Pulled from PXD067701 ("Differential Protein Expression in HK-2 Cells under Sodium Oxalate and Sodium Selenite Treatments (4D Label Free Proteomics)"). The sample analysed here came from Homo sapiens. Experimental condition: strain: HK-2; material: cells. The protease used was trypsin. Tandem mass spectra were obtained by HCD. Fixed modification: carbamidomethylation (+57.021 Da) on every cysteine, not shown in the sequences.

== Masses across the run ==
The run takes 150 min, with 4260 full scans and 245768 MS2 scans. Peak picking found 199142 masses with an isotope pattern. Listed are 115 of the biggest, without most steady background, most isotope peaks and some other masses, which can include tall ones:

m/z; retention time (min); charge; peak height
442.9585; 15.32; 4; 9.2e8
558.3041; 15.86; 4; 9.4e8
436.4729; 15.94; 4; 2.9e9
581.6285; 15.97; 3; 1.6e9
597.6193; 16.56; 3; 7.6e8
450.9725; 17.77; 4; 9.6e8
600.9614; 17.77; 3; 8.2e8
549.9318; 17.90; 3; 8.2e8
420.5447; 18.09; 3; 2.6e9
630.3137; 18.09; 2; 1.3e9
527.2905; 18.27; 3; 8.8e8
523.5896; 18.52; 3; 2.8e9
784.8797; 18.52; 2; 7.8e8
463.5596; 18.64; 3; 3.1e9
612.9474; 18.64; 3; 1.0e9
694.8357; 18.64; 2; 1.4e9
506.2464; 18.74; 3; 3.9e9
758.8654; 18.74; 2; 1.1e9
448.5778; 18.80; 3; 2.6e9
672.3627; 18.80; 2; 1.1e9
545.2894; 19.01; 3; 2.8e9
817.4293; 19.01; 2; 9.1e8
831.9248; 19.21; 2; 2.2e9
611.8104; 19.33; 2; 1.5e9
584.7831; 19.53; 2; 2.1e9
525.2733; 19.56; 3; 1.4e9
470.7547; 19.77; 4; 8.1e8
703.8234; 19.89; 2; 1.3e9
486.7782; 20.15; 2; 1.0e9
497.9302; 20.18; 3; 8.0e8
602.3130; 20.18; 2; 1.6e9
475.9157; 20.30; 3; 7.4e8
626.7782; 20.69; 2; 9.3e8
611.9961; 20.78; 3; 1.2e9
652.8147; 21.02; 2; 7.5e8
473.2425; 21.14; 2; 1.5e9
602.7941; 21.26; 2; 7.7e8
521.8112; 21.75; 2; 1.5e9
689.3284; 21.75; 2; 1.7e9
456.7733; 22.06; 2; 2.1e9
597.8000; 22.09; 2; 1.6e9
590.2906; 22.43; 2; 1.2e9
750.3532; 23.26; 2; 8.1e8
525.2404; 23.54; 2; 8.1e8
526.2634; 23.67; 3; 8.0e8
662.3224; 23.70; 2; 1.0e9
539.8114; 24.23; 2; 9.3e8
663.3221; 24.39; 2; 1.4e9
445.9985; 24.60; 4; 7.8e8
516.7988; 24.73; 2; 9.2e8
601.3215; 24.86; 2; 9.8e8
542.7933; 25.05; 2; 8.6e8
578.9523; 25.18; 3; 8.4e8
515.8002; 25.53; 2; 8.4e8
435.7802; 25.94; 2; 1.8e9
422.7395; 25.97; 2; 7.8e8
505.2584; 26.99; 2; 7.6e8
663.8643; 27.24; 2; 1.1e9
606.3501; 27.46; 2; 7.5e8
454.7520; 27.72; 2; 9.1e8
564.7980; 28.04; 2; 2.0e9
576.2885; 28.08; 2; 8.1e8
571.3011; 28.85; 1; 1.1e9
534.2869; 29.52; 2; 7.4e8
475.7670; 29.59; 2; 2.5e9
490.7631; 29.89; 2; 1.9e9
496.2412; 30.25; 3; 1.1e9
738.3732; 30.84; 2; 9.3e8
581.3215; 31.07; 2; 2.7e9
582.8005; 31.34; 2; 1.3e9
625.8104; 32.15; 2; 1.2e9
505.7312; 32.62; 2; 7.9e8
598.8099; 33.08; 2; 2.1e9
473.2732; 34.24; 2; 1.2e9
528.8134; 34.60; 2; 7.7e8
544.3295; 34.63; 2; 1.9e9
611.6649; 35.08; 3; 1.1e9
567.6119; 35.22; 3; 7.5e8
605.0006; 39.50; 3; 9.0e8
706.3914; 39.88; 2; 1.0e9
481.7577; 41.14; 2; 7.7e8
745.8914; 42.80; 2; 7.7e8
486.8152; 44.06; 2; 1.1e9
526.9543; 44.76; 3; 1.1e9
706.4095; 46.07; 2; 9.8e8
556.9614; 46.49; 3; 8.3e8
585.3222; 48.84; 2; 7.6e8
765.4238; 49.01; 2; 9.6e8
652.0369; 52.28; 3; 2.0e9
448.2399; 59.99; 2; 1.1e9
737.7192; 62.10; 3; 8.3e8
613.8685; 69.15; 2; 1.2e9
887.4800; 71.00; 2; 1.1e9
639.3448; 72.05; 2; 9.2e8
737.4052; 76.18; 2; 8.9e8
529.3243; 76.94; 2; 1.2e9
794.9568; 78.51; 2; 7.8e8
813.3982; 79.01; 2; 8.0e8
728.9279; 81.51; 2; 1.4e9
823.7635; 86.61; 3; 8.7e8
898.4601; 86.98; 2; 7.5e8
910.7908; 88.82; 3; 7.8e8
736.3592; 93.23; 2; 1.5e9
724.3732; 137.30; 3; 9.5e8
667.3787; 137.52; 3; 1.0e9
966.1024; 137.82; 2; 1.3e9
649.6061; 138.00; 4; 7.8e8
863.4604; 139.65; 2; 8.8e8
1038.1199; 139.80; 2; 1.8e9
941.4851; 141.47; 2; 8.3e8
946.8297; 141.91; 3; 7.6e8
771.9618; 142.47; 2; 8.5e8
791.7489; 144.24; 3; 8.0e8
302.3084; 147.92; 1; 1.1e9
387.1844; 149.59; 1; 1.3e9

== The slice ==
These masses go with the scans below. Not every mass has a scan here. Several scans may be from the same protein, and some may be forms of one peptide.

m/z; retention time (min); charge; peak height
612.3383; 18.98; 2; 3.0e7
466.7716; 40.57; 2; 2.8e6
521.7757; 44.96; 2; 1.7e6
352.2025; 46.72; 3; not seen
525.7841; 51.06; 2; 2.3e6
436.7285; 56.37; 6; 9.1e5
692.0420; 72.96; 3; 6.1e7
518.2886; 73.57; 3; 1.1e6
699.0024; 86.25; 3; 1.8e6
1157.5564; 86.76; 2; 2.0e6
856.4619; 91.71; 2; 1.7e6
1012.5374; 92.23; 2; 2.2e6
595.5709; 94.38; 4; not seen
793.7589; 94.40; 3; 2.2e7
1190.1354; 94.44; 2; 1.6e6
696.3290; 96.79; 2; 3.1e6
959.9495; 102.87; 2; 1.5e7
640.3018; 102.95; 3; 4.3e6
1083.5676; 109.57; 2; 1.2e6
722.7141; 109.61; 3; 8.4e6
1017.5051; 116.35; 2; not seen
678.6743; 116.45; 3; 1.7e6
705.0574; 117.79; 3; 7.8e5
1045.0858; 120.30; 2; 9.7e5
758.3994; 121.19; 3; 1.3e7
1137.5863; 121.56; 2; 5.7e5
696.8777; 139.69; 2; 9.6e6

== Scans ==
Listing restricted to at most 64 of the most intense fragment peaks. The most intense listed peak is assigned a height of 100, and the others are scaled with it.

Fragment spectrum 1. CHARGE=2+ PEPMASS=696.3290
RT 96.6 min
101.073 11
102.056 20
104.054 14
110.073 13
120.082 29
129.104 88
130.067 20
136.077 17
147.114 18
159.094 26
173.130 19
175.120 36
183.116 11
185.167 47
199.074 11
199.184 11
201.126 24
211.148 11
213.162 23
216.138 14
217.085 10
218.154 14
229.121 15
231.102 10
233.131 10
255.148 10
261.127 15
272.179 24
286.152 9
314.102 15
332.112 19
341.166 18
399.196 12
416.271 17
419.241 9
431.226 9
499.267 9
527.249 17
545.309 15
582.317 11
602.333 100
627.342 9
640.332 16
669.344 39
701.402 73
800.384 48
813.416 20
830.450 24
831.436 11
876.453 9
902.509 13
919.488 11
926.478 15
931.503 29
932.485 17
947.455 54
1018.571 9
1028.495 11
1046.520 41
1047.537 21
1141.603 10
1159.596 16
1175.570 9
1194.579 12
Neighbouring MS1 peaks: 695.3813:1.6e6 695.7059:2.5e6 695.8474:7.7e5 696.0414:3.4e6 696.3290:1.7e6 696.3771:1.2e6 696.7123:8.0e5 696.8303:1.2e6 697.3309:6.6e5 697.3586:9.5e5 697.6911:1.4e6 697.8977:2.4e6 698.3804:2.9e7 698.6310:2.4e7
Potential peptides:
* ESDLFMSYFPR 0.99
Protein: Macrophage-capping protein (CAPG, P40121)
Labelled peaks: {"175.120": "y1", "272.179": "y2", "419.241": "y3", "582.317": "y4", "669.344": "y5", "800.384": "y6", "947.455": "y7", "1175.570": "y9", "217.085": "b2", "332.112": "b3", "255.148": "y2-NH3", "199.074": "b2-H2O", "314.102": "b3-H2O", "102.056": "a1", "104.054": "Imm-M", "120.082": "Imm-F", "136.077": "Imm-Y"}

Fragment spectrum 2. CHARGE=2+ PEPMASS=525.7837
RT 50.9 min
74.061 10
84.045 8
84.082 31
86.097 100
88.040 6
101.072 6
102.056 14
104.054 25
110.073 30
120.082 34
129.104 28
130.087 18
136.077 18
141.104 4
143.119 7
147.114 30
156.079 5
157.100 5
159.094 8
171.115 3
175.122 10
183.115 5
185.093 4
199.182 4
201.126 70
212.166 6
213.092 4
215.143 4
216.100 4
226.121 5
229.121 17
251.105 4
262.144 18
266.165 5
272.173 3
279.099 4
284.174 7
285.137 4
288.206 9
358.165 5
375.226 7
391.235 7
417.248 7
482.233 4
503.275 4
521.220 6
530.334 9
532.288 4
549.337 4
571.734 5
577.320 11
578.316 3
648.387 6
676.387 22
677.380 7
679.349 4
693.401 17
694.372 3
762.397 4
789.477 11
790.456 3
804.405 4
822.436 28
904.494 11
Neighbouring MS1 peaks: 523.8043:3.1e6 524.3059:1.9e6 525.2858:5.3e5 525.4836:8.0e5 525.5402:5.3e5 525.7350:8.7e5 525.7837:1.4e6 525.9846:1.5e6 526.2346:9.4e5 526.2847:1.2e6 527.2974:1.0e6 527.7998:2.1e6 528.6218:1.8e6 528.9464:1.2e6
Potential peptides:
* DIEYIEIR 0.99
Protein: DNA repair protein RAD50 (RAD50, Q92878)
Labelled peaks: {"175.122": "y1", "288.206": "y2", "417.248": "y3", "530.334": "y4", "693.401": "y5", "822.436": "y6", "229.121": "b2", "358.165": "b3", "88.040": "a1", "201.126": "a2", "84.045": "Imm-E-H2O", "86.097": "Imm-L/I", "102.056": "Imm-E", "136.077": "Imm-Y"}

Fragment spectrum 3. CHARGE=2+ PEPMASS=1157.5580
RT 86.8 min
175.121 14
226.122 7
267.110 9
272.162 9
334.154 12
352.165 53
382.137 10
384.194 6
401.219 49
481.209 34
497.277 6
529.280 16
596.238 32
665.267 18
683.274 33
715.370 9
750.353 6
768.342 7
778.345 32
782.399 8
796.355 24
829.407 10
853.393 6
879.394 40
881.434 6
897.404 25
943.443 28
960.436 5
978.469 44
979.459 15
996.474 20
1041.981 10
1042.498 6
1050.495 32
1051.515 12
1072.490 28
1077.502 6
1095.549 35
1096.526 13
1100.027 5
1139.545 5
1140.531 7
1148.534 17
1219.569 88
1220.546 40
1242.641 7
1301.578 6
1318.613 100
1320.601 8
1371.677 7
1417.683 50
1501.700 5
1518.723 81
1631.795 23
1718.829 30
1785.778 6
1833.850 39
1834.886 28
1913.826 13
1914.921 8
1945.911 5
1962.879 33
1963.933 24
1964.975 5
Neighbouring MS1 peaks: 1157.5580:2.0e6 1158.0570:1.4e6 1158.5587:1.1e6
Potential peptides:
* DVHEDSLTVVFENNWQPER 0.99
Protein: RNA-binding protein FXR1 (FXR1, P51114)
Labelled peaks: {"175.121": "y1", "401.219": "y3", "529.280": "y4", "715.370": "y5", "829.407": "y6", "943.443": "y7", "1072.490": "y8", "1219.569": "y9", "1318.613": "y10", "1417.683": "y11", "1518.723": "y12", "1631.795": "y13", "1718.829": "y14", "1833.850": "y15", "1050.495": "y17++", "1100.027": "y18++", "352.165": "b3", "481.209": "b4", "596.238": "b5", "683.274": "b6", "796.355": "b7", "897.404": "b8", "996.474": "b9", "1095.549": "b10", "1371.677": "b12", "1785.778": "b15", "384.194": "y3-NH3", "1301.578": "y10-NH3", "1501.700": "y12-NH3", "1945.911": "y16-NH3", "1041.981": "y17-NH3++", "334.154": "b3-H2O", "665.267": "b6-H2O", "778.345": "b7-H2O", "879.394": "b8-H2O", "978.469": "b9-H2O", "1077.502": "b10-H2O", "1148.534": "precursor-H2O++", "226.122": "internal-QP", "267.110": "internal-HE", "382.137": "internal-HED"}

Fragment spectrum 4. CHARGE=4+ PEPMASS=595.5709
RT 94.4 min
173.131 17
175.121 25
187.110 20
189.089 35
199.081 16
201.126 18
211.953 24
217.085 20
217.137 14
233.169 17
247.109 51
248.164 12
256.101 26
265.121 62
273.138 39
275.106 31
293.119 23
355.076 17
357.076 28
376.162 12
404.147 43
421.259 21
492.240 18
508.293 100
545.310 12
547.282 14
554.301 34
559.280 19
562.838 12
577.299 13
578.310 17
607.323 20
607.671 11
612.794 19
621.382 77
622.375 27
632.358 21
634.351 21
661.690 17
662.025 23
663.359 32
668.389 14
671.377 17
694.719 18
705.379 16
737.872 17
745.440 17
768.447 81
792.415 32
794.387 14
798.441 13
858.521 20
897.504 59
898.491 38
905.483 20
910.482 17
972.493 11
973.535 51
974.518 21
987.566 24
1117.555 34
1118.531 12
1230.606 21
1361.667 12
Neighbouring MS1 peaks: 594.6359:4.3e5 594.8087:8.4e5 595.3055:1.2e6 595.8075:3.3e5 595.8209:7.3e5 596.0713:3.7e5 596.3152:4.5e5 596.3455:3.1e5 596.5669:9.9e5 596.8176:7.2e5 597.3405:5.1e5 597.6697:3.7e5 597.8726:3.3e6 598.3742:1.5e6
Potential peptides:
* IFYHPETTQLMILSASEATVK 0.90
Protein: RNA-binding protein FXR1 (FXR1, P51114)
Labelled peaks: {"634.351": "y6", "705.379": "y7", "792.415": "y8", "905.483": "y9", "559.280": "b9++", "1230.606": "b10", "1361.667": "b11", "737.872": "b12++", "201.126": "y4-NH3++", "972.493": "b17-H2O++", "233.169": "a2"}

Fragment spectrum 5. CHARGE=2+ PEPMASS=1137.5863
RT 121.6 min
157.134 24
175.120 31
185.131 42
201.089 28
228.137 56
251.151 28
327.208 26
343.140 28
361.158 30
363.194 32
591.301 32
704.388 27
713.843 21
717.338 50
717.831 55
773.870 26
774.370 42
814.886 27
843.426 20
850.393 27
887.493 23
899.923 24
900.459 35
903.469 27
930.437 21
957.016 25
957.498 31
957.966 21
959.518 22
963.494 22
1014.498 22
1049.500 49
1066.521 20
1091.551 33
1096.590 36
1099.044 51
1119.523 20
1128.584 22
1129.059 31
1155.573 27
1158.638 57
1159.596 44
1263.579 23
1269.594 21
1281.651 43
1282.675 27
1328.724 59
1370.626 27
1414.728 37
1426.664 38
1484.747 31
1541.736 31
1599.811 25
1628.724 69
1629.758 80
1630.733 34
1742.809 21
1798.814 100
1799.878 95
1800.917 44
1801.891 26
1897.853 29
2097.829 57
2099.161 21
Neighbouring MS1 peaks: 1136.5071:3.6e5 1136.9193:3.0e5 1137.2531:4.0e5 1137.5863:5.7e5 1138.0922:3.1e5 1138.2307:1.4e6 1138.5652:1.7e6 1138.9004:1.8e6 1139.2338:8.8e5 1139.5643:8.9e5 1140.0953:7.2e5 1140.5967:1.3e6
Potential peptides:
* CTVIGGSGFLGQ(deam)HMVEQLLAR 0.80
* anything else 0.20
Protein: Sterol-4-alpha-carboxylate 3-dehydrogenase, decarboxylating (NSDHL, Q15738), if the peptide is right
Labelled peaks: {"175.120": "y1", "959.518": "y8", "1096.590": "y9", "1282.675": "y11", "1599.811": "y14", "1800.917": "y17", "957.498": "y18++", "361.158": "b3", "1049.500": "b11", "343.140": "b3-H2O", "1128.584": "precursor-H2O++", "1129.059": "precursor-NH3++"}

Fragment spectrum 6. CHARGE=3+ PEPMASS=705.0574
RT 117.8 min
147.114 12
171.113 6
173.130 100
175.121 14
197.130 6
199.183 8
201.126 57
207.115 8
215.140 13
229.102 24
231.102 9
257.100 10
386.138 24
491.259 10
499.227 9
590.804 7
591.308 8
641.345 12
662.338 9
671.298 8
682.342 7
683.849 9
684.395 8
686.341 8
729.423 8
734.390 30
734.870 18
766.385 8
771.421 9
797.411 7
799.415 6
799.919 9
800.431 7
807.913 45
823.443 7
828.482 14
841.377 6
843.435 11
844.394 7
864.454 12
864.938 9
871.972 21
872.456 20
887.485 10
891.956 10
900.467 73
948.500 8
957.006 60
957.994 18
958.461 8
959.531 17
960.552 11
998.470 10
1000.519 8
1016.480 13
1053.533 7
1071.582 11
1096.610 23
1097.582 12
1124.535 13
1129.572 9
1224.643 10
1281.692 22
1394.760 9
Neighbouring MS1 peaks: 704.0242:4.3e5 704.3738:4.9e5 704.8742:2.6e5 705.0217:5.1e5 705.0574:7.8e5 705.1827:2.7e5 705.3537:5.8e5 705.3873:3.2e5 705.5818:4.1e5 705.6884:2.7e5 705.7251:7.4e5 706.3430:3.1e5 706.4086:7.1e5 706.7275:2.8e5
Potential peptides:
* TVIGGSGFLGQHMVEQLLAR 0.99
Protein: Sterol-4-alpha-carboxylate 3-dehydrogenase, decarboxylating (NSDHL, Q15738)
Labelled peaks: {"175.121": "y1", "729.423": "y6", "828.482": "y7", "959.531": "y8", "1096.610": "y9", "1224.643": "y10", "1281.692": "y11", "641.345": "y11++", "1394.760": "y12", "771.421": "y13++", "799.919": "y14++", "843.435": "y15++", "900.467": "y17++", "957.006": "y18++", "201.126": "b2", "891.956": "y17-NH3++", "948.500": "y18-NH3++", "1000.519": "b11-NH3", "683.849": "b14-H2O++", "173.130": "a2", "171.113": "internal-IG"}

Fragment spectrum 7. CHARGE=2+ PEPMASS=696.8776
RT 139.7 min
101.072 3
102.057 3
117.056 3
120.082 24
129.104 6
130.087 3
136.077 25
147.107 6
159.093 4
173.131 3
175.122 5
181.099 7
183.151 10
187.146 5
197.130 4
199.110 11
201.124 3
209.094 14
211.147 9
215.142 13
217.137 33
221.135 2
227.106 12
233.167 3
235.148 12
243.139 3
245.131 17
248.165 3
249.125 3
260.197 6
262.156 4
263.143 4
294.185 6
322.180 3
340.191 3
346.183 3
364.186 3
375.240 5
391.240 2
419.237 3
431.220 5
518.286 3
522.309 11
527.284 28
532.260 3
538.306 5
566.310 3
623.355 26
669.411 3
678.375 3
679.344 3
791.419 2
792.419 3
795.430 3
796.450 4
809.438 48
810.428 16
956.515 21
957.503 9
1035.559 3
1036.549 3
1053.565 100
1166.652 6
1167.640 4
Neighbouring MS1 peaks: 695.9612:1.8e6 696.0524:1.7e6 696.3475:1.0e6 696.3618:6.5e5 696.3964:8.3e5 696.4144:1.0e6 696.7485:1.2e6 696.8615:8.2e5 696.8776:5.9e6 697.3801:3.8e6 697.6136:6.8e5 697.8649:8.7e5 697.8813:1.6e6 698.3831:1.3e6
Potential peptides:
* EPIPFWTFLSR 0.99
Protein: Sterol-4-alpha-carboxylate 3-dehydrogenase, decarboxylating (NSDHL, Q15738)
Labelled peaks: {"175.122": "y1", "262.156": "y2", "375.240": "y3", "522.309": "y4", "623.355": "y5", "809.438": "y6", "956.515": "y7", "1053.565": "y8", "527.284": "y8++", "1166.652": "y9", "227.106": "b2", "340.191": "b3", "245.131": "y2-NH3", "791.419": "y6-H2O", "792.419": "y6-NH3", "1035.559": "y8-H2O", "1036.549": "y8-NH3", "518.286": "y8-H2O++", "209.094": "b2-H2O", "322.180": "b3-H2O", "419.237": "b4-H2O", "566.310": "b5-H2O", "102.057": "a1", "199.110": "a2", "183.151": "internal-PI-CO", "211.147": "internal-PI", "249.125": "internal-TF", "532.260": "internal-PFWT", "120.082": "Imm-F", "159.093": "Imm-W"}

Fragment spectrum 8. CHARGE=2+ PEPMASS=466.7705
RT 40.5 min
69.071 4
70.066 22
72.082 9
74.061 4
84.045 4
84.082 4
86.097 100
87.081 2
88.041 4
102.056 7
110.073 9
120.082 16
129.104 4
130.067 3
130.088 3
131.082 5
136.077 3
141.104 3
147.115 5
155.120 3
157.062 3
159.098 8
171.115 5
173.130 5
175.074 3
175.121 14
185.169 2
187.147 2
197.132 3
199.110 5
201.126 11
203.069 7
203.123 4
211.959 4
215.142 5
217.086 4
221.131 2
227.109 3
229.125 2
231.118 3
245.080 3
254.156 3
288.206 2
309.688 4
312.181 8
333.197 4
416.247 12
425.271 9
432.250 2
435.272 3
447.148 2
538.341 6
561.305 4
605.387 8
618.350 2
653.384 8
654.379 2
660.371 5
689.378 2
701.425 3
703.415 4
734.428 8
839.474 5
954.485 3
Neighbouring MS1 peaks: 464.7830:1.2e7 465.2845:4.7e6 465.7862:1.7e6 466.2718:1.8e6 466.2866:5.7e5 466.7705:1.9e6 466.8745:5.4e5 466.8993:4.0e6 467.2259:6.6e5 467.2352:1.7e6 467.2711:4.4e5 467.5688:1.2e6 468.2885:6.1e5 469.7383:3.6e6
Potential peptides:
* TPEGIFLR 0.98
Protein: Golgi-specific brefeldin A-resistance guanine nucleotide exchange factor 1 (GBF1, Q92538)
Labelled peaks: {"175.121": "y1", "288.206": "y2", "435.272": "y3", "605.387": "y5", "734.428": "y6", "416.247": "y7++", "199.110": "b2", "74.061": "a1", "171.115": "a2", "70.066": "Imm-P", "84.045": "Imm-E-H2O", "86.097": "Imm-L/I", "102.056": "Imm-E", "120.082": "Imm-F"}

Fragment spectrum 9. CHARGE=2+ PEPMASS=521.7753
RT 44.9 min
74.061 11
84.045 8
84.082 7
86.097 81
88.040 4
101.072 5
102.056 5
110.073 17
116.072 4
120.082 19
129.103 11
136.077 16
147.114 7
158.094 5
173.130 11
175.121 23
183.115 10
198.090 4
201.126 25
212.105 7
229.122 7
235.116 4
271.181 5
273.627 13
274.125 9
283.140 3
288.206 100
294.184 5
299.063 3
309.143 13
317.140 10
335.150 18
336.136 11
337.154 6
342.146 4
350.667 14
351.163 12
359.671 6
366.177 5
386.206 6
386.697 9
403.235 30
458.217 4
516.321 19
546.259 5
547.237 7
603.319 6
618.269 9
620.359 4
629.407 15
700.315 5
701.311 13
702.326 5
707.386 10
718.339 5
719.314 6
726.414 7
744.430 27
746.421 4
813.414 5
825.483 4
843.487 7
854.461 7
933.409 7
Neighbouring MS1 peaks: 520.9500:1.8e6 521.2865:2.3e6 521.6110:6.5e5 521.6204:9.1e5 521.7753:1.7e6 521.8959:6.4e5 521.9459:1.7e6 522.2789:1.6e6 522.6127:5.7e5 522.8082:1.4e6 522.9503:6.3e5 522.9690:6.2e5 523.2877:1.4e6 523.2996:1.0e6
Potential peptides:
* STFSFQGLR 0.98
Protein: Golgi-specific brefeldin A-resistance guanine nucleotide exchange factor 1 (GBF1, Q92538)
Labelled peaks: {"175.121": "y1", "288.206": "y2", "620.359": "y5", "707.386": "y6", "854.461": "y7", "158.094": "y1-NH3", "271.181": "y2-NH3", "74.061": "Imm-T", "84.045": "Imm-Q-NH3", "86.097": "Imm-L/I", "101.072": "Imm-Q", "120.082": "Imm-F"}

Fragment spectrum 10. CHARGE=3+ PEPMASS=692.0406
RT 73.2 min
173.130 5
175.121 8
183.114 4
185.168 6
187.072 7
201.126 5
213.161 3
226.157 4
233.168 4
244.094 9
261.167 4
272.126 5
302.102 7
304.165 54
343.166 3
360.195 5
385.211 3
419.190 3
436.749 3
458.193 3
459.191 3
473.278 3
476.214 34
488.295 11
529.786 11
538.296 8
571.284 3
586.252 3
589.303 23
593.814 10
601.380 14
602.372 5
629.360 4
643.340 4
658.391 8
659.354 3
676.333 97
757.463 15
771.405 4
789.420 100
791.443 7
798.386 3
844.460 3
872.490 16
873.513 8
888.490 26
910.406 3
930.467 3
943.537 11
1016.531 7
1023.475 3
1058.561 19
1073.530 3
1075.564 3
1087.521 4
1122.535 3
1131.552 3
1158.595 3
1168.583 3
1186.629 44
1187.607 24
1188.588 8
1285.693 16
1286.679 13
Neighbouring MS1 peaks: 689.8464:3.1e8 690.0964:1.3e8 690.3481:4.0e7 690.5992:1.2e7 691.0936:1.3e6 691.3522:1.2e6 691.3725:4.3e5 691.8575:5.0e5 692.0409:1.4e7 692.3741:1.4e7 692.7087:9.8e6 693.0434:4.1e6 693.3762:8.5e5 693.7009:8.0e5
Potential peptides:
* QPLYSSIVTVEASKPNGQR 0.35
* anything else 0.65
Protein: Protocadherin-7 (PCDH7, O60245), if the peptide is right
Labelled peaks: {"175.121": "y1", "360.195": "y3", "1186.629": "y11", "593.814": "y11++", "1285.693": "y12", "643.340": "y12++", "589.303": "b5", "676.333": "b6", "789.420": "b7", "888.490": "b8", "343.166": "y3-NH3", "385.211": "y7-NH3++", "571.284": "b5-H2O", "771.405": "b7-H2O", "173.130": "internal-SI-CO", "183.114": "internal-SI-H2O", "185.168": "internal-IV-CO", "201.126": "internal-SI", "213.161": "internal-IV", "226.157": "internal-KP"}

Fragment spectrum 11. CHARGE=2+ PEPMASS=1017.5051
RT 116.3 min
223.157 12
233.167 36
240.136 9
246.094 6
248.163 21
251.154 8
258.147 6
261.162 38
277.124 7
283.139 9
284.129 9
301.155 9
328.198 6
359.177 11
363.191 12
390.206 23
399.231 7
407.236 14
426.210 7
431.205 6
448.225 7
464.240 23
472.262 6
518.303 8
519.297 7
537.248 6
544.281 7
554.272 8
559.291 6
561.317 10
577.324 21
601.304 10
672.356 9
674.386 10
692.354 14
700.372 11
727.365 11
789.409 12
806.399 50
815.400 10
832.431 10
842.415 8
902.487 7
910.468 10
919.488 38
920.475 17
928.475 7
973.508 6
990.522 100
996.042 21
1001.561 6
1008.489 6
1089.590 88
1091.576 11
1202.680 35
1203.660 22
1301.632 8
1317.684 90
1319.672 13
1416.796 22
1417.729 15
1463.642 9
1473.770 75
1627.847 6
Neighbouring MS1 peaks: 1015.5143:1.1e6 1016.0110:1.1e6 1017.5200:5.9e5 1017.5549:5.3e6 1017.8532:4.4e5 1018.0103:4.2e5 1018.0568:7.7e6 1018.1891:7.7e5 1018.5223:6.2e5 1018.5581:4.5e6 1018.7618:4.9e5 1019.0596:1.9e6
Potential peptides:
* NMLLVMDTAEIFHSADAR 0.60
* anything else 0.40
Protein: Golgi-specific brefeldin A-resistance guanine nucleotide exchange factor 1 (GBF1, Q92538), if the peptide is right
Labelled peaks: {"1463.642": "y13", "246.094": "b2", "359.177": "b3", "472.262": "b4", "1008.489": "precursor-H2O++"}

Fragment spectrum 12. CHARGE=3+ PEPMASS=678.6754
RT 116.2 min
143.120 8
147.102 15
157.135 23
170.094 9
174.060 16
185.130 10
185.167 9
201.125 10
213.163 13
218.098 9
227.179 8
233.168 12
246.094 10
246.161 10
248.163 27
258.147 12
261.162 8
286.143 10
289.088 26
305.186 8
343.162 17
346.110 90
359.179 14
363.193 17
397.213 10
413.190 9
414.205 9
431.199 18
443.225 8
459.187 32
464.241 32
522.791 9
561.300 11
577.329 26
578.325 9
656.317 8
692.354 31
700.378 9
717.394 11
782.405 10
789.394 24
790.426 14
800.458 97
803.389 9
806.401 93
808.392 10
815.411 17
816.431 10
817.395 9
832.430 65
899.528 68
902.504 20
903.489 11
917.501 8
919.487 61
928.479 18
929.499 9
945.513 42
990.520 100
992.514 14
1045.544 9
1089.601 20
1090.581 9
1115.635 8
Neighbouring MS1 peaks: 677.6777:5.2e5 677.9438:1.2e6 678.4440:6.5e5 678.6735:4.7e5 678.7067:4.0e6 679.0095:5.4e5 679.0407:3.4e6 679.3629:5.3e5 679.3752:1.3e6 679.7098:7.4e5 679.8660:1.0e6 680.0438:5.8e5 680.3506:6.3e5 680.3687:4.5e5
Potential peptides:
* NMLLVMDTAEIFHSADAR 0.90
Protein: Golgi-specific brefeldin A-resistance guanine nucleotide exchange factor 1 (GBF1, Q92538)
Labelled peaks: {"246.161": "y2", "656.317": "y6", "803.389": "y7", "246.094": "b2", "359.179": "b3", "817.395": "b7", "218.098": "a2"}

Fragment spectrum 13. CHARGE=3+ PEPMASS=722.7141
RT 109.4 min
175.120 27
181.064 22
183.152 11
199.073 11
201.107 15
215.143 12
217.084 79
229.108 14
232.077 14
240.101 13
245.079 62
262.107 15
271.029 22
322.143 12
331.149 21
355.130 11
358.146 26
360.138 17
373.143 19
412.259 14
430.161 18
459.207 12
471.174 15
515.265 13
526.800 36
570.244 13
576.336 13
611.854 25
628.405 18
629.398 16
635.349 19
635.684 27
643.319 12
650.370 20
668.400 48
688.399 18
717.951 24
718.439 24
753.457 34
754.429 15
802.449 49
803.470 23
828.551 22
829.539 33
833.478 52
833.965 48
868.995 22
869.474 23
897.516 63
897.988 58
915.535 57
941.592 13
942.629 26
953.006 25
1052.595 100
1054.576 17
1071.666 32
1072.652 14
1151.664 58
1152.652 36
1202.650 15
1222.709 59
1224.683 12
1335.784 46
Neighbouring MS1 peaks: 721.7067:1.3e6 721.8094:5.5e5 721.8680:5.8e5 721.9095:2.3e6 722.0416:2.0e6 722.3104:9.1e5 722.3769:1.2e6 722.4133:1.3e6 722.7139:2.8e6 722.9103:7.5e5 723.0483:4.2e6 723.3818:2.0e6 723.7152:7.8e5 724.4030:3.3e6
Potential peptides:
* DEQGACAVLAVHLNTLLGER 0.99
Protein: Macrophage-capping protein (CAPG, P40121)
Labelled peaks: {"175.120": "y1", "688.399": "y6", "802.449": "y7", "915.535": "y8", "1052.595": "y9", "526.800": "y9++", "1151.664": "y10", "576.336": "y10++", "1222.709": "y11", "611.854": "y11++", "1335.784": "y12", "668.400": "y12++", "753.457": "y14++", "245.079": "b2", "373.143": "b3", "430.161": "b4", "897.516": "y8-H2O", "953.006": "y18-NH3++", "355.130": "b3-H2O", "217.084": "a2", "215.143": "internal-TL", "232.077": "internal-AC", "331.149": "internal-CAV", "360.138": "internal-GACA"}

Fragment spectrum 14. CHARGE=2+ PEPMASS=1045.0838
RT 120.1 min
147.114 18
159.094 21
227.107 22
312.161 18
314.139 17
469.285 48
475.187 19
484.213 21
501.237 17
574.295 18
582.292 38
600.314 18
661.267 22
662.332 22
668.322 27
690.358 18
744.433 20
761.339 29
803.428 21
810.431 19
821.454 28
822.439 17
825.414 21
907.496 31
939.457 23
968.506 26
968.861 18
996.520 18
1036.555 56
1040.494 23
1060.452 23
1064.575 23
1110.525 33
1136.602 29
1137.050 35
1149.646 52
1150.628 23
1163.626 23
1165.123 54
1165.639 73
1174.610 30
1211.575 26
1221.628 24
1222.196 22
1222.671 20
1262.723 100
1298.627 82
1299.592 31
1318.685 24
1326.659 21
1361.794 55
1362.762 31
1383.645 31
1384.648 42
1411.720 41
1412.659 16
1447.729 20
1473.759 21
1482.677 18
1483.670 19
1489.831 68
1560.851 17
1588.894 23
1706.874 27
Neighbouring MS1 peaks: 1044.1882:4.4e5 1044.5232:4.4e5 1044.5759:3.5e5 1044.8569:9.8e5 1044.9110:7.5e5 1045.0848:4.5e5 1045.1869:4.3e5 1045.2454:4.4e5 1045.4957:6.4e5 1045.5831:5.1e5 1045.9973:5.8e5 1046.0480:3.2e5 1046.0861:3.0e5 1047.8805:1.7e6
Potential peptides:
* ESIGNVQVLLEYHIAYLK 0.99
Protein: RNA-binding protein FXR1 (FXR1, P51114)
Labelled peaks: {"147.114": "y1", "744.433": "y6", "907.496": "y7", "1036.555": "y8", "1149.646": "y9", "1262.723": "y10", "1361.794": "y11", "1489.831": "y12", "1588.894": "y13", "501.237": "b5", "600.314": "b6", "312.161": "b3-H2O", "484.213": "b5-NH3", "582.292": "b6-H2O", "1165.639": "b11-NH3", "825.414": "b15-NH3++"}

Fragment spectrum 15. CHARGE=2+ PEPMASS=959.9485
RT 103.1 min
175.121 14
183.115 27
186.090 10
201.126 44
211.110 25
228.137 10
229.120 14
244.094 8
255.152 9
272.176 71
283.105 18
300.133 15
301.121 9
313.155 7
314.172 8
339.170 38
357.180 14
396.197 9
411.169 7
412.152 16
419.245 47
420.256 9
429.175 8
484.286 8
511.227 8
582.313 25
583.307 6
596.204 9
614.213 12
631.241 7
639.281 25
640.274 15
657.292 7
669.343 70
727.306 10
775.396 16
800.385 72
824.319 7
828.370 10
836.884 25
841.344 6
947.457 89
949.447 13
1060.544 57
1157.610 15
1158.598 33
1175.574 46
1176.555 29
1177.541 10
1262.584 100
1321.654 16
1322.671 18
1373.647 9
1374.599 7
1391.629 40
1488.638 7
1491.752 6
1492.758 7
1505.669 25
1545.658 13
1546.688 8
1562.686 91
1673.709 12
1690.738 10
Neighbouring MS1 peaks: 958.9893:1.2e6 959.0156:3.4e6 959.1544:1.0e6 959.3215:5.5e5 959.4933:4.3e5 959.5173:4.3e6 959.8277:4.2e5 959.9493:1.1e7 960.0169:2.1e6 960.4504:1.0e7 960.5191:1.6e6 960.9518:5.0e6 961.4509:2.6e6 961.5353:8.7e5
Against scan 1, the neutral mass is about 527.24 Da heavier. Recurring here: that scan's y1, y2, y3, y4, y5, y6, y7 and y9.
Potential peptides:
* EVQGNESDLFMSYFPR 0.99
Protein: Macrophage-capping protein (CAPG, P40121)
Labelled peaks: {"175.121": "y1", "272.176": "y2", "419.245": "y3", "582.313": "y4", "669.343": "y5", "800.385": "y6", "947.457": "y7", "1060.544": "y8", "1175.574": "y9", "1262.584": "y10", "1391.629": "y11", "1505.669": "y12", "1562.686": "y13", "1690.738": "y14", "229.120": "b2", "357.180": "b3", "657.292": "b6", "255.152": "y2-NH3", "1373.647": "y11-H2O", "1374.599": "y11-NH3", "1488.638": "y12-NH3", "1545.658": "y13-NH3", "1673.709": "y14-NH3", "836.884": "y14-H2O++", "211.110": "b2-H2O", "339.170": "b3-H2O", "396.197": "b4-H2O", "511.227": "b5-NH3", "639.281": "b6-H2O", "640.274": "b6-NH3", "727.306": "b7-NH3", "841.344": "b8-H2O", "201.126": "a2", "186.090": "internal-QG", "228.137": "internal-VQ", "244.094": "internal-NE", "300.133": "internal-QGN", "429.175": "internal-QGNE"}

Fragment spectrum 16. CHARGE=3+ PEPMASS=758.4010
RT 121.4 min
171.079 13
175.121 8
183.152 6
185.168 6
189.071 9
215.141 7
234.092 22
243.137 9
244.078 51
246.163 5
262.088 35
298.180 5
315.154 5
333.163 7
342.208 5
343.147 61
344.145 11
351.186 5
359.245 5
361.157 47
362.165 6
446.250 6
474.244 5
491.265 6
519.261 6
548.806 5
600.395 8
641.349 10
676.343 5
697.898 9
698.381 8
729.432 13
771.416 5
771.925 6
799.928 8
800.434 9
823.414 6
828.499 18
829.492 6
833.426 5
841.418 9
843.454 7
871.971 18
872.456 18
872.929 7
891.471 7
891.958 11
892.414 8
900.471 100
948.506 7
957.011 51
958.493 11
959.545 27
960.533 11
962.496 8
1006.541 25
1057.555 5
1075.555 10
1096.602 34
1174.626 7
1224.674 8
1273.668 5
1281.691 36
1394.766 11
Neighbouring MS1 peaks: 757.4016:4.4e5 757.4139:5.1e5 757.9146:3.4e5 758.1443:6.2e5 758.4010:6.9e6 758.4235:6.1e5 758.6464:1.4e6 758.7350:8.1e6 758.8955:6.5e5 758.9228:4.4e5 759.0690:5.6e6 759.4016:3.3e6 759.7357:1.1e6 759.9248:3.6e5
Against scan 6, the neutral mass is about 160.03 Da heavier. The peaks in common include that scan's y11, y11++, y12, y13++, y14++, y15++, y17++ and y18++. Moved by the same mass: that scan's b2 to 361.157 (b3 here).
Potential peptides:
* CTVIGGSGFLGQHMVEQLLAR 0.99
Protein: Sterol-4-alpha-carboxylate 3-dehydrogenase, decarboxylating (NSDHL, Q15738)
Labelled peaks: {"175.121": "y1", "246.163": "y2", "359.245": "y3", "600.395": "y5", "729.432": "y6", "828.499": "y7", "959.545": "y8", "1096.602": "y9", "548.806": "y9++", "1224.674": "y10", "1281.691": "y11", "641.349": "y11++", "1394.766": "y12", "697.898": "y12++", "771.416": "y13++", "799.928": "y14++", "843.454": "y15++", "871.971": "y16++", "900.471": "y17++", "957.011": "y18++", "1006.541": "y19++", "262.088": "b2", "361.157": "b3", "474.244": "b4", "891.471": "y17-H2O++", "891.958": "y17-NH3++", "948.506": "y18-NH3++", "244.078": "b2-H2O", "343.147": "b3-H2O", "892.414": "b17-H2O++", "234.092": "a2", "333.163": "a3", "446.250": "a4", "800.434": "y14++ 13C"}

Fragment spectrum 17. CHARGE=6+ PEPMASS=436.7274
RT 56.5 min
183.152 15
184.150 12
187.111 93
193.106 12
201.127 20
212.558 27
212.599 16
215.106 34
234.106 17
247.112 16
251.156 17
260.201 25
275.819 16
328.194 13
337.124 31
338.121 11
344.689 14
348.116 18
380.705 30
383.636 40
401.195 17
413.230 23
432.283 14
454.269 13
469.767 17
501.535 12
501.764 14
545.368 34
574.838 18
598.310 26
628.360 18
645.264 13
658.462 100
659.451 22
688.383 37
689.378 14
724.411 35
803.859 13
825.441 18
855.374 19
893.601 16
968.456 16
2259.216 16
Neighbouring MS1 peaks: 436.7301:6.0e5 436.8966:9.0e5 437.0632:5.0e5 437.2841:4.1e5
Potential peptides:
* WSTHTPLDEERDPLLHSFGHLK 0.90
Protein: Golgi-specific brefeldin A-resistance guanine nucleotide exchange factor 1 (GBF1, Q92538)
Labelled peaks: {"260.201": "y2", "688.383": "y6", "344.689": "y6++", "825.441": "y7", "413.230": "y7++", "275.819": "y7+++", "469.767": "y8++", "574.838": "y10++", "598.310": "y15+++"}

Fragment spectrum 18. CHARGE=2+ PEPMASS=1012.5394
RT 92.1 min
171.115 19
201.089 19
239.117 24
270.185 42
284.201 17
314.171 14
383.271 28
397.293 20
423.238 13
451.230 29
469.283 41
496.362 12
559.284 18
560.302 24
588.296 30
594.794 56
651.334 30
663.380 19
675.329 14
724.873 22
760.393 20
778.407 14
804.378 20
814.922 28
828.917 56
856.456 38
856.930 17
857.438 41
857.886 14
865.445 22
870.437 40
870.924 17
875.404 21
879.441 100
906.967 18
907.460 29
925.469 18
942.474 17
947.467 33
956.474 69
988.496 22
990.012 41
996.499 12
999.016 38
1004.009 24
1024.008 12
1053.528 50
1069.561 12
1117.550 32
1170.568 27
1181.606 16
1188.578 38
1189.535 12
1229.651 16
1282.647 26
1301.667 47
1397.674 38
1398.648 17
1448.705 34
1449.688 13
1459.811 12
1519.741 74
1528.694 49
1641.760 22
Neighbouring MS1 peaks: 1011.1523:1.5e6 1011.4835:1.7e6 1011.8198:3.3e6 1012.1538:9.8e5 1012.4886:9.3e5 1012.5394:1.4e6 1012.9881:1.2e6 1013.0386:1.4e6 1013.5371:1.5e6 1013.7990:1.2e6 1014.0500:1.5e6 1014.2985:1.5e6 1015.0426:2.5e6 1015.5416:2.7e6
Potential peptides:
* VAVLLMDTQGAFDSQSTIK 0.99
Protein: Atlastin-2 (ATL2, Q8NHH9)
Labelled peaks: {"663.380": "y6", "778.407": "y7", "925.469": "y8", "996.499": "y9", "1053.528": "y10", "1181.606": "y11", "1282.647": "y12", "1397.674": "y13", "1528.694": "y14", "1641.760": "y15", "171.115": "b2", "270.185": "b3", "383.271": "b4", "496.362": "b5", "1448.705": "b14", "760.393": "y7-H2O", "907.460": "y8-H2O", "1229.651": "b12-NH3", "1004.009": "precursor-NH3++", "284.201": "internal-AVL"}

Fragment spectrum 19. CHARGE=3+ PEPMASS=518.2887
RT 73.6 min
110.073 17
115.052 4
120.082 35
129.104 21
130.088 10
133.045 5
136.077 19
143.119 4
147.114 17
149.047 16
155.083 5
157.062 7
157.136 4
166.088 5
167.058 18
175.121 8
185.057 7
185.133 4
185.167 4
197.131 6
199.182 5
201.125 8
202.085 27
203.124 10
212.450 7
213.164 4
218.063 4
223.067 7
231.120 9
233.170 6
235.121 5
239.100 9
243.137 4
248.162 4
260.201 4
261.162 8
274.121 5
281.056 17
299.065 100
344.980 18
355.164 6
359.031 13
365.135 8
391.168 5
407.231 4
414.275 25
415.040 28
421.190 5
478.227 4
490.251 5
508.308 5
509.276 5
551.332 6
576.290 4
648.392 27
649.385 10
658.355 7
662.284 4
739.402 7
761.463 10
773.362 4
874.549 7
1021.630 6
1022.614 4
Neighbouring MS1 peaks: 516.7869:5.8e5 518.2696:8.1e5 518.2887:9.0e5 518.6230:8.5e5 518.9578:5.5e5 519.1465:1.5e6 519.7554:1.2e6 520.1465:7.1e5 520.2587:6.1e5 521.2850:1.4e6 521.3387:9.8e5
Potential peptides:
* SNLGCFLLPHPGLK 0.99
Protein: Atlastin-2 (ATL2, Q8NHH9)
Labelled peaks: {"147.114": "y1", "260.201": "y2", "414.275": "y4", "551.332": "y5", "648.392": "y6", "761.463": "y7", "874.549": "y8", "1021.630": "y9", "202.085": "b2", "129.104": "y1-H2O", "130.088": "y1-NH3", "185.057": "b2-NH3", "355.164": "b4-NH3", "365.135": "internal-GCF", "110.073": "Imm-H", "120.082": "Imm-F", "133.045": "Imm-C(cam)"}

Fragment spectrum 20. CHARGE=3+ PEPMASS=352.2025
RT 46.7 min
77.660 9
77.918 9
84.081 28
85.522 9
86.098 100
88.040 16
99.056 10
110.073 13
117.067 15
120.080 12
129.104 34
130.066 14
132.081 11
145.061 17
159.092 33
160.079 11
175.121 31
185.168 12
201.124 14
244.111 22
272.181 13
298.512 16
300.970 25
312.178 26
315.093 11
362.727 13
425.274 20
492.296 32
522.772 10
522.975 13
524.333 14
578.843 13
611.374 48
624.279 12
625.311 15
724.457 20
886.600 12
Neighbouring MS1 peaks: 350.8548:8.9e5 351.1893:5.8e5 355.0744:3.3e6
Potential peptides:
* SGWLSVLHR 0.99
Protein: Protocadherin-7 (PCDH7, O60245)
Labelled peaks: {"175.121": "y1", "312.178": "y2", "524.333": "y4", "611.374": "y5", "724.457": "y6", "362.727": "y6++", "145.061": "b2", "117.067": "a2", "201.124": "internal-LS", "244.111": "internal-GW", "86.098": "Imm-L/I", "110.073": "Imm-H", "159.092": "Imm-W"}

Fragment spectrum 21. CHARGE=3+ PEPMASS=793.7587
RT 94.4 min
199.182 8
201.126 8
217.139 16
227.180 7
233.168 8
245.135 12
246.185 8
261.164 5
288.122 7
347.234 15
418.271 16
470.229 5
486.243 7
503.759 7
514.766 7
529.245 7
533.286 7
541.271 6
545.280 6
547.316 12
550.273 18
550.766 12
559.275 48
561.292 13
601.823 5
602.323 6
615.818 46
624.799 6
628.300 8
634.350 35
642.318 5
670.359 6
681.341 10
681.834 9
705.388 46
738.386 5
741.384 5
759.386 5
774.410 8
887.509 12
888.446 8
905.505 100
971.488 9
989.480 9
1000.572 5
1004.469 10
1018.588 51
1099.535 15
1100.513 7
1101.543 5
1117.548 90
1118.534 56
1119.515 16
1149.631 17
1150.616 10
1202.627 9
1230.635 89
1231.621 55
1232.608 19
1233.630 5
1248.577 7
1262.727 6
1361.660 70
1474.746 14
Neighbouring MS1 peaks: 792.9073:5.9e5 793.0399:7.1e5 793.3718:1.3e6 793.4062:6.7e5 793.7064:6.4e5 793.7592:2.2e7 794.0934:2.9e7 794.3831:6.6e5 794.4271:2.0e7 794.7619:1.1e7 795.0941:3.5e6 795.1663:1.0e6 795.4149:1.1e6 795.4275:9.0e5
Same neutral mass as scan 4, in a different charge state and at about the same time. Recurring here: that scan's b9++, b11, y6 and y7.
Potential peptides:
* IFYHPETTQLMILSASEATVK 0.99
Protein: RNA-binding protein FXR1 (FXR1, P51114)
Labelled peaks: {"246.185": "y2", "347.234": "y3", "418.271": "y4", "547.316": "y5", "634.350": "y6", "705.388": "y7", "905.505": "y9", "1018.588": "y10", "1149.631": "y11", "1262.727": "y12", "261.164": "b2", "561.292": "b4", "888.446": "b7", "989.480": "b8", "1117.548": "b9", "559.275": "b9++", "1230.635": "b10", "615.818": "b10++", "1361.660": "b11", "681.341": "b11++", "1474.746": "b12", "201.126": "y4-NH3++", "774.410": "y8-H2O", "1000.572": "y10-H2O", "971.488": "b8-H2O", "486.243": "b8-H2O++", "1099.535": "b9-H2O", "1100.513": "b9-NH3", "550.273": "b9-H2O++", "550.766": "b9-NH3++", "233.168": "a2", "199.182": "internal-IL-CO", "217.139": "internal-LM-CO", "227.180": "internal-IL", "245.135": "internal-LM", "288.122": "internal-ASE"}

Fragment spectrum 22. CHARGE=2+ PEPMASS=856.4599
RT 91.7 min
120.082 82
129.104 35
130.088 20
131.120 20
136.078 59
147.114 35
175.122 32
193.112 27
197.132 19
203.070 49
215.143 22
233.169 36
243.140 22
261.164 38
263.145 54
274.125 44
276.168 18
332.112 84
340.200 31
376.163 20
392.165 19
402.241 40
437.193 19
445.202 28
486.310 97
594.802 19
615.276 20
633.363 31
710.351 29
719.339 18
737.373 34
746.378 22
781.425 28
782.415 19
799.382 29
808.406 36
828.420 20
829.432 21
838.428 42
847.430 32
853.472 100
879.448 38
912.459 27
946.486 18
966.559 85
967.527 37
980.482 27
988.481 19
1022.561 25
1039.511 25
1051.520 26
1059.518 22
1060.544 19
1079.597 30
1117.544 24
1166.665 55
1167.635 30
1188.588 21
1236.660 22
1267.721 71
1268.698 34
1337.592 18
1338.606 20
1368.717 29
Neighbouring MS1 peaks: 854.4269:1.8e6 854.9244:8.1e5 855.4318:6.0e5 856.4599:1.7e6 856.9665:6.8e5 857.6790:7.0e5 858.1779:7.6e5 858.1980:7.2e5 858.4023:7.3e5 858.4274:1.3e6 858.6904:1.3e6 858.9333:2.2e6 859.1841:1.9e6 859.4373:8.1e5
Potential peptides:
* SDELTSLLGYFPNKK 0.99
Protein: DNA repair protein RAD50 (RAD50, Q92878)
Labelled peaks: {"147.114": "y1", "486.310": "y4", "853.472": "y7", "966.559": "y8", "1166.665": "y10", "1267.721": "y11", "203.070": "b2", "332.112": "b3", "445.202": "b4", "746.378": "b7", "129.104": "y1-H2O", "130.088": "y1-NH3", "615.276": "b6-H2O", "340.200": "internal-PNK", "120.082": "Imm-F", "136.078": "Imm-Y"}

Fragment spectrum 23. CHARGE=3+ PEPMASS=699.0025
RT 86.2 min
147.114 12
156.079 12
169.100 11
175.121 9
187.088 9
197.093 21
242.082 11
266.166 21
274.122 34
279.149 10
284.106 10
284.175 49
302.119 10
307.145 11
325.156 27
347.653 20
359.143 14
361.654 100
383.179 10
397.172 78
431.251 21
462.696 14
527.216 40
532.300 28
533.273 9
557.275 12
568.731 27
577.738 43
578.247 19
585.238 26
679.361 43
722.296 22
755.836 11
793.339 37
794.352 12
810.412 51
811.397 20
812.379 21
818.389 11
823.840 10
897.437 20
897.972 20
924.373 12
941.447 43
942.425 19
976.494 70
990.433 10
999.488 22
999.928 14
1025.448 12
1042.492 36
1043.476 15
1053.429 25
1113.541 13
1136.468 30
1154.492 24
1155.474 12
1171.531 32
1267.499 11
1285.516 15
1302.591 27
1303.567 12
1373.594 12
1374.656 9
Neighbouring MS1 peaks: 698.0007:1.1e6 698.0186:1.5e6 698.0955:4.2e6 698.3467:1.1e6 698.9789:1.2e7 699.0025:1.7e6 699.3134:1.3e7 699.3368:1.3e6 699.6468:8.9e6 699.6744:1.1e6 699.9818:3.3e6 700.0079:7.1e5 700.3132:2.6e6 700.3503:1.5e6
Potential peptides:
* DWGLAEFYHPAQEYNVR 0.65
* anything else 0.35
Protein: Casein kinase II subunit alpha' (CSNK2A2, P19784), if the peptide is right
Labelled peaks: {"175.121": "y1", "976.494": "y8", "1113.541": "y9", "557.275": "y9++", "812.379": "y13++", "897.437": "y15++", "302.119": "b2", "284.106": "b2-H2O", "274.122": "a2"}

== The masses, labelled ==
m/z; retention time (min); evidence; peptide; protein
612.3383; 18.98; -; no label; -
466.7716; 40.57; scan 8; TPEGIFLR; GBF1
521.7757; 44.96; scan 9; STFSFQGLR; GBF1
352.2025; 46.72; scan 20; SGWLSVLHR; PCDH7
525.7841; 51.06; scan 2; DIEYIEIR; RAD50
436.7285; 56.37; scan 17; WSTHTPLDEERDPLLHSFGHLK; GBF1
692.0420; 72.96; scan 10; QPLYSSIVTVEASKPNGQR (only a guess); PCDH7, if the peptide is right
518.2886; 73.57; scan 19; SNLGCFLLPHPGLK; ATL2
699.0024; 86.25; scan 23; DWGLAEFYHPAQEYNVR (uncertain); CSNK2A2, if the peptide is right
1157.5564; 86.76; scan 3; DVHEDSLTVVFENNWQPER; FXR1
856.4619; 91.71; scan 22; SDELTSLLGYFPNKK; RAD50
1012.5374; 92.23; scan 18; VAVLLMDTQGAFDSQSTIK; ATL2
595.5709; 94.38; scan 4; IFYHPETTQLMILSASEATVK; FXR1
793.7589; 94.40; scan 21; IFYHPETTQLMILSASEATVK; FXR1
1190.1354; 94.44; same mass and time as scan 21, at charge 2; IFYHPETTQLMILSASEATVK; FXR1
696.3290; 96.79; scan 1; ESDLFMSYFPR; CAPG
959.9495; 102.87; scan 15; EVQGNESDLFMSYFPR; CAPG
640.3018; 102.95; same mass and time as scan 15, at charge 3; EVQGNESDLFMSYFPR; CAPG
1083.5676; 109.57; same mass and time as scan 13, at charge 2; DEQGACAVLAVHLNTLLGER; CAPG
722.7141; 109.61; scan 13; DEQGACAVLAVHLNTLLGER; CAPG
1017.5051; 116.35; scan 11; NMLLVMDTAEIFHSADAR (uncertain); GBF1, if the peptide is right
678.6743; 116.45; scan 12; NMLLVMDTAEIFHSADAR; GBF1
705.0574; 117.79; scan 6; TVIGGSGFLGQHMVEQLLAR; NSDHL
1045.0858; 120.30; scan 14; ESIGNVQVLLEYHIAYLK; FXR1
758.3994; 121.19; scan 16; CTVIGGSGFLGQHMVEQLLAR; NSDHL
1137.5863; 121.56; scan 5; CTVIGGSGFLGQ(deam)HMVEQLLAR (uncertain); NSDHL, if the peptide is right
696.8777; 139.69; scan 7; EPIPFWTFLSR; NSDHL

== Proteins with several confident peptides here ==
- Scans 1, 13 and 15: 3 peptides of Macrophage-capping protein (CAPG, P40121). These scans cover residues 72-91 and 97-112 of its 348 residues.
- Scans 2 and 22: 2 peptides of DNA repair protein RAD50 (RAD50, Q92878). These scans cover residues 560-574 and 1159-1166 of its 1312 residues.
- Scans 3, 4, 14 and 21: 3 peptides of RNA-binding protein FXR1 (FXR1, P51114). These scans cover residues 22-40, 159-179 and 342-359 of its 621 residues.
- Scans 6, 7 and 16: 3 peptides of Sterol-4-alpha-carboxylate 3-dehydrogenase, decarboxylating (NSDHL, Q15738). These scans cover residues 40-60 and 271-281 of its 373 residues. Scan 5 may belong here too.
- Scans 8, 9, 12 and 17: 4 peptides of Golgi-specific brefeldin A-resistance guanine nucleotide exchange factor 1 (GBF1, Q92538). These scans cover residues 26-47, 770-778, 910-917 and 1674-1691 of its 1860 residues. Scan 11 may belong here too.
- Scans 18 and 19: 2 peptides of Atlastin-2 (ATL2, Q8NHH9). These scans cover residues 167-185 and 289-302 of its 583 residues.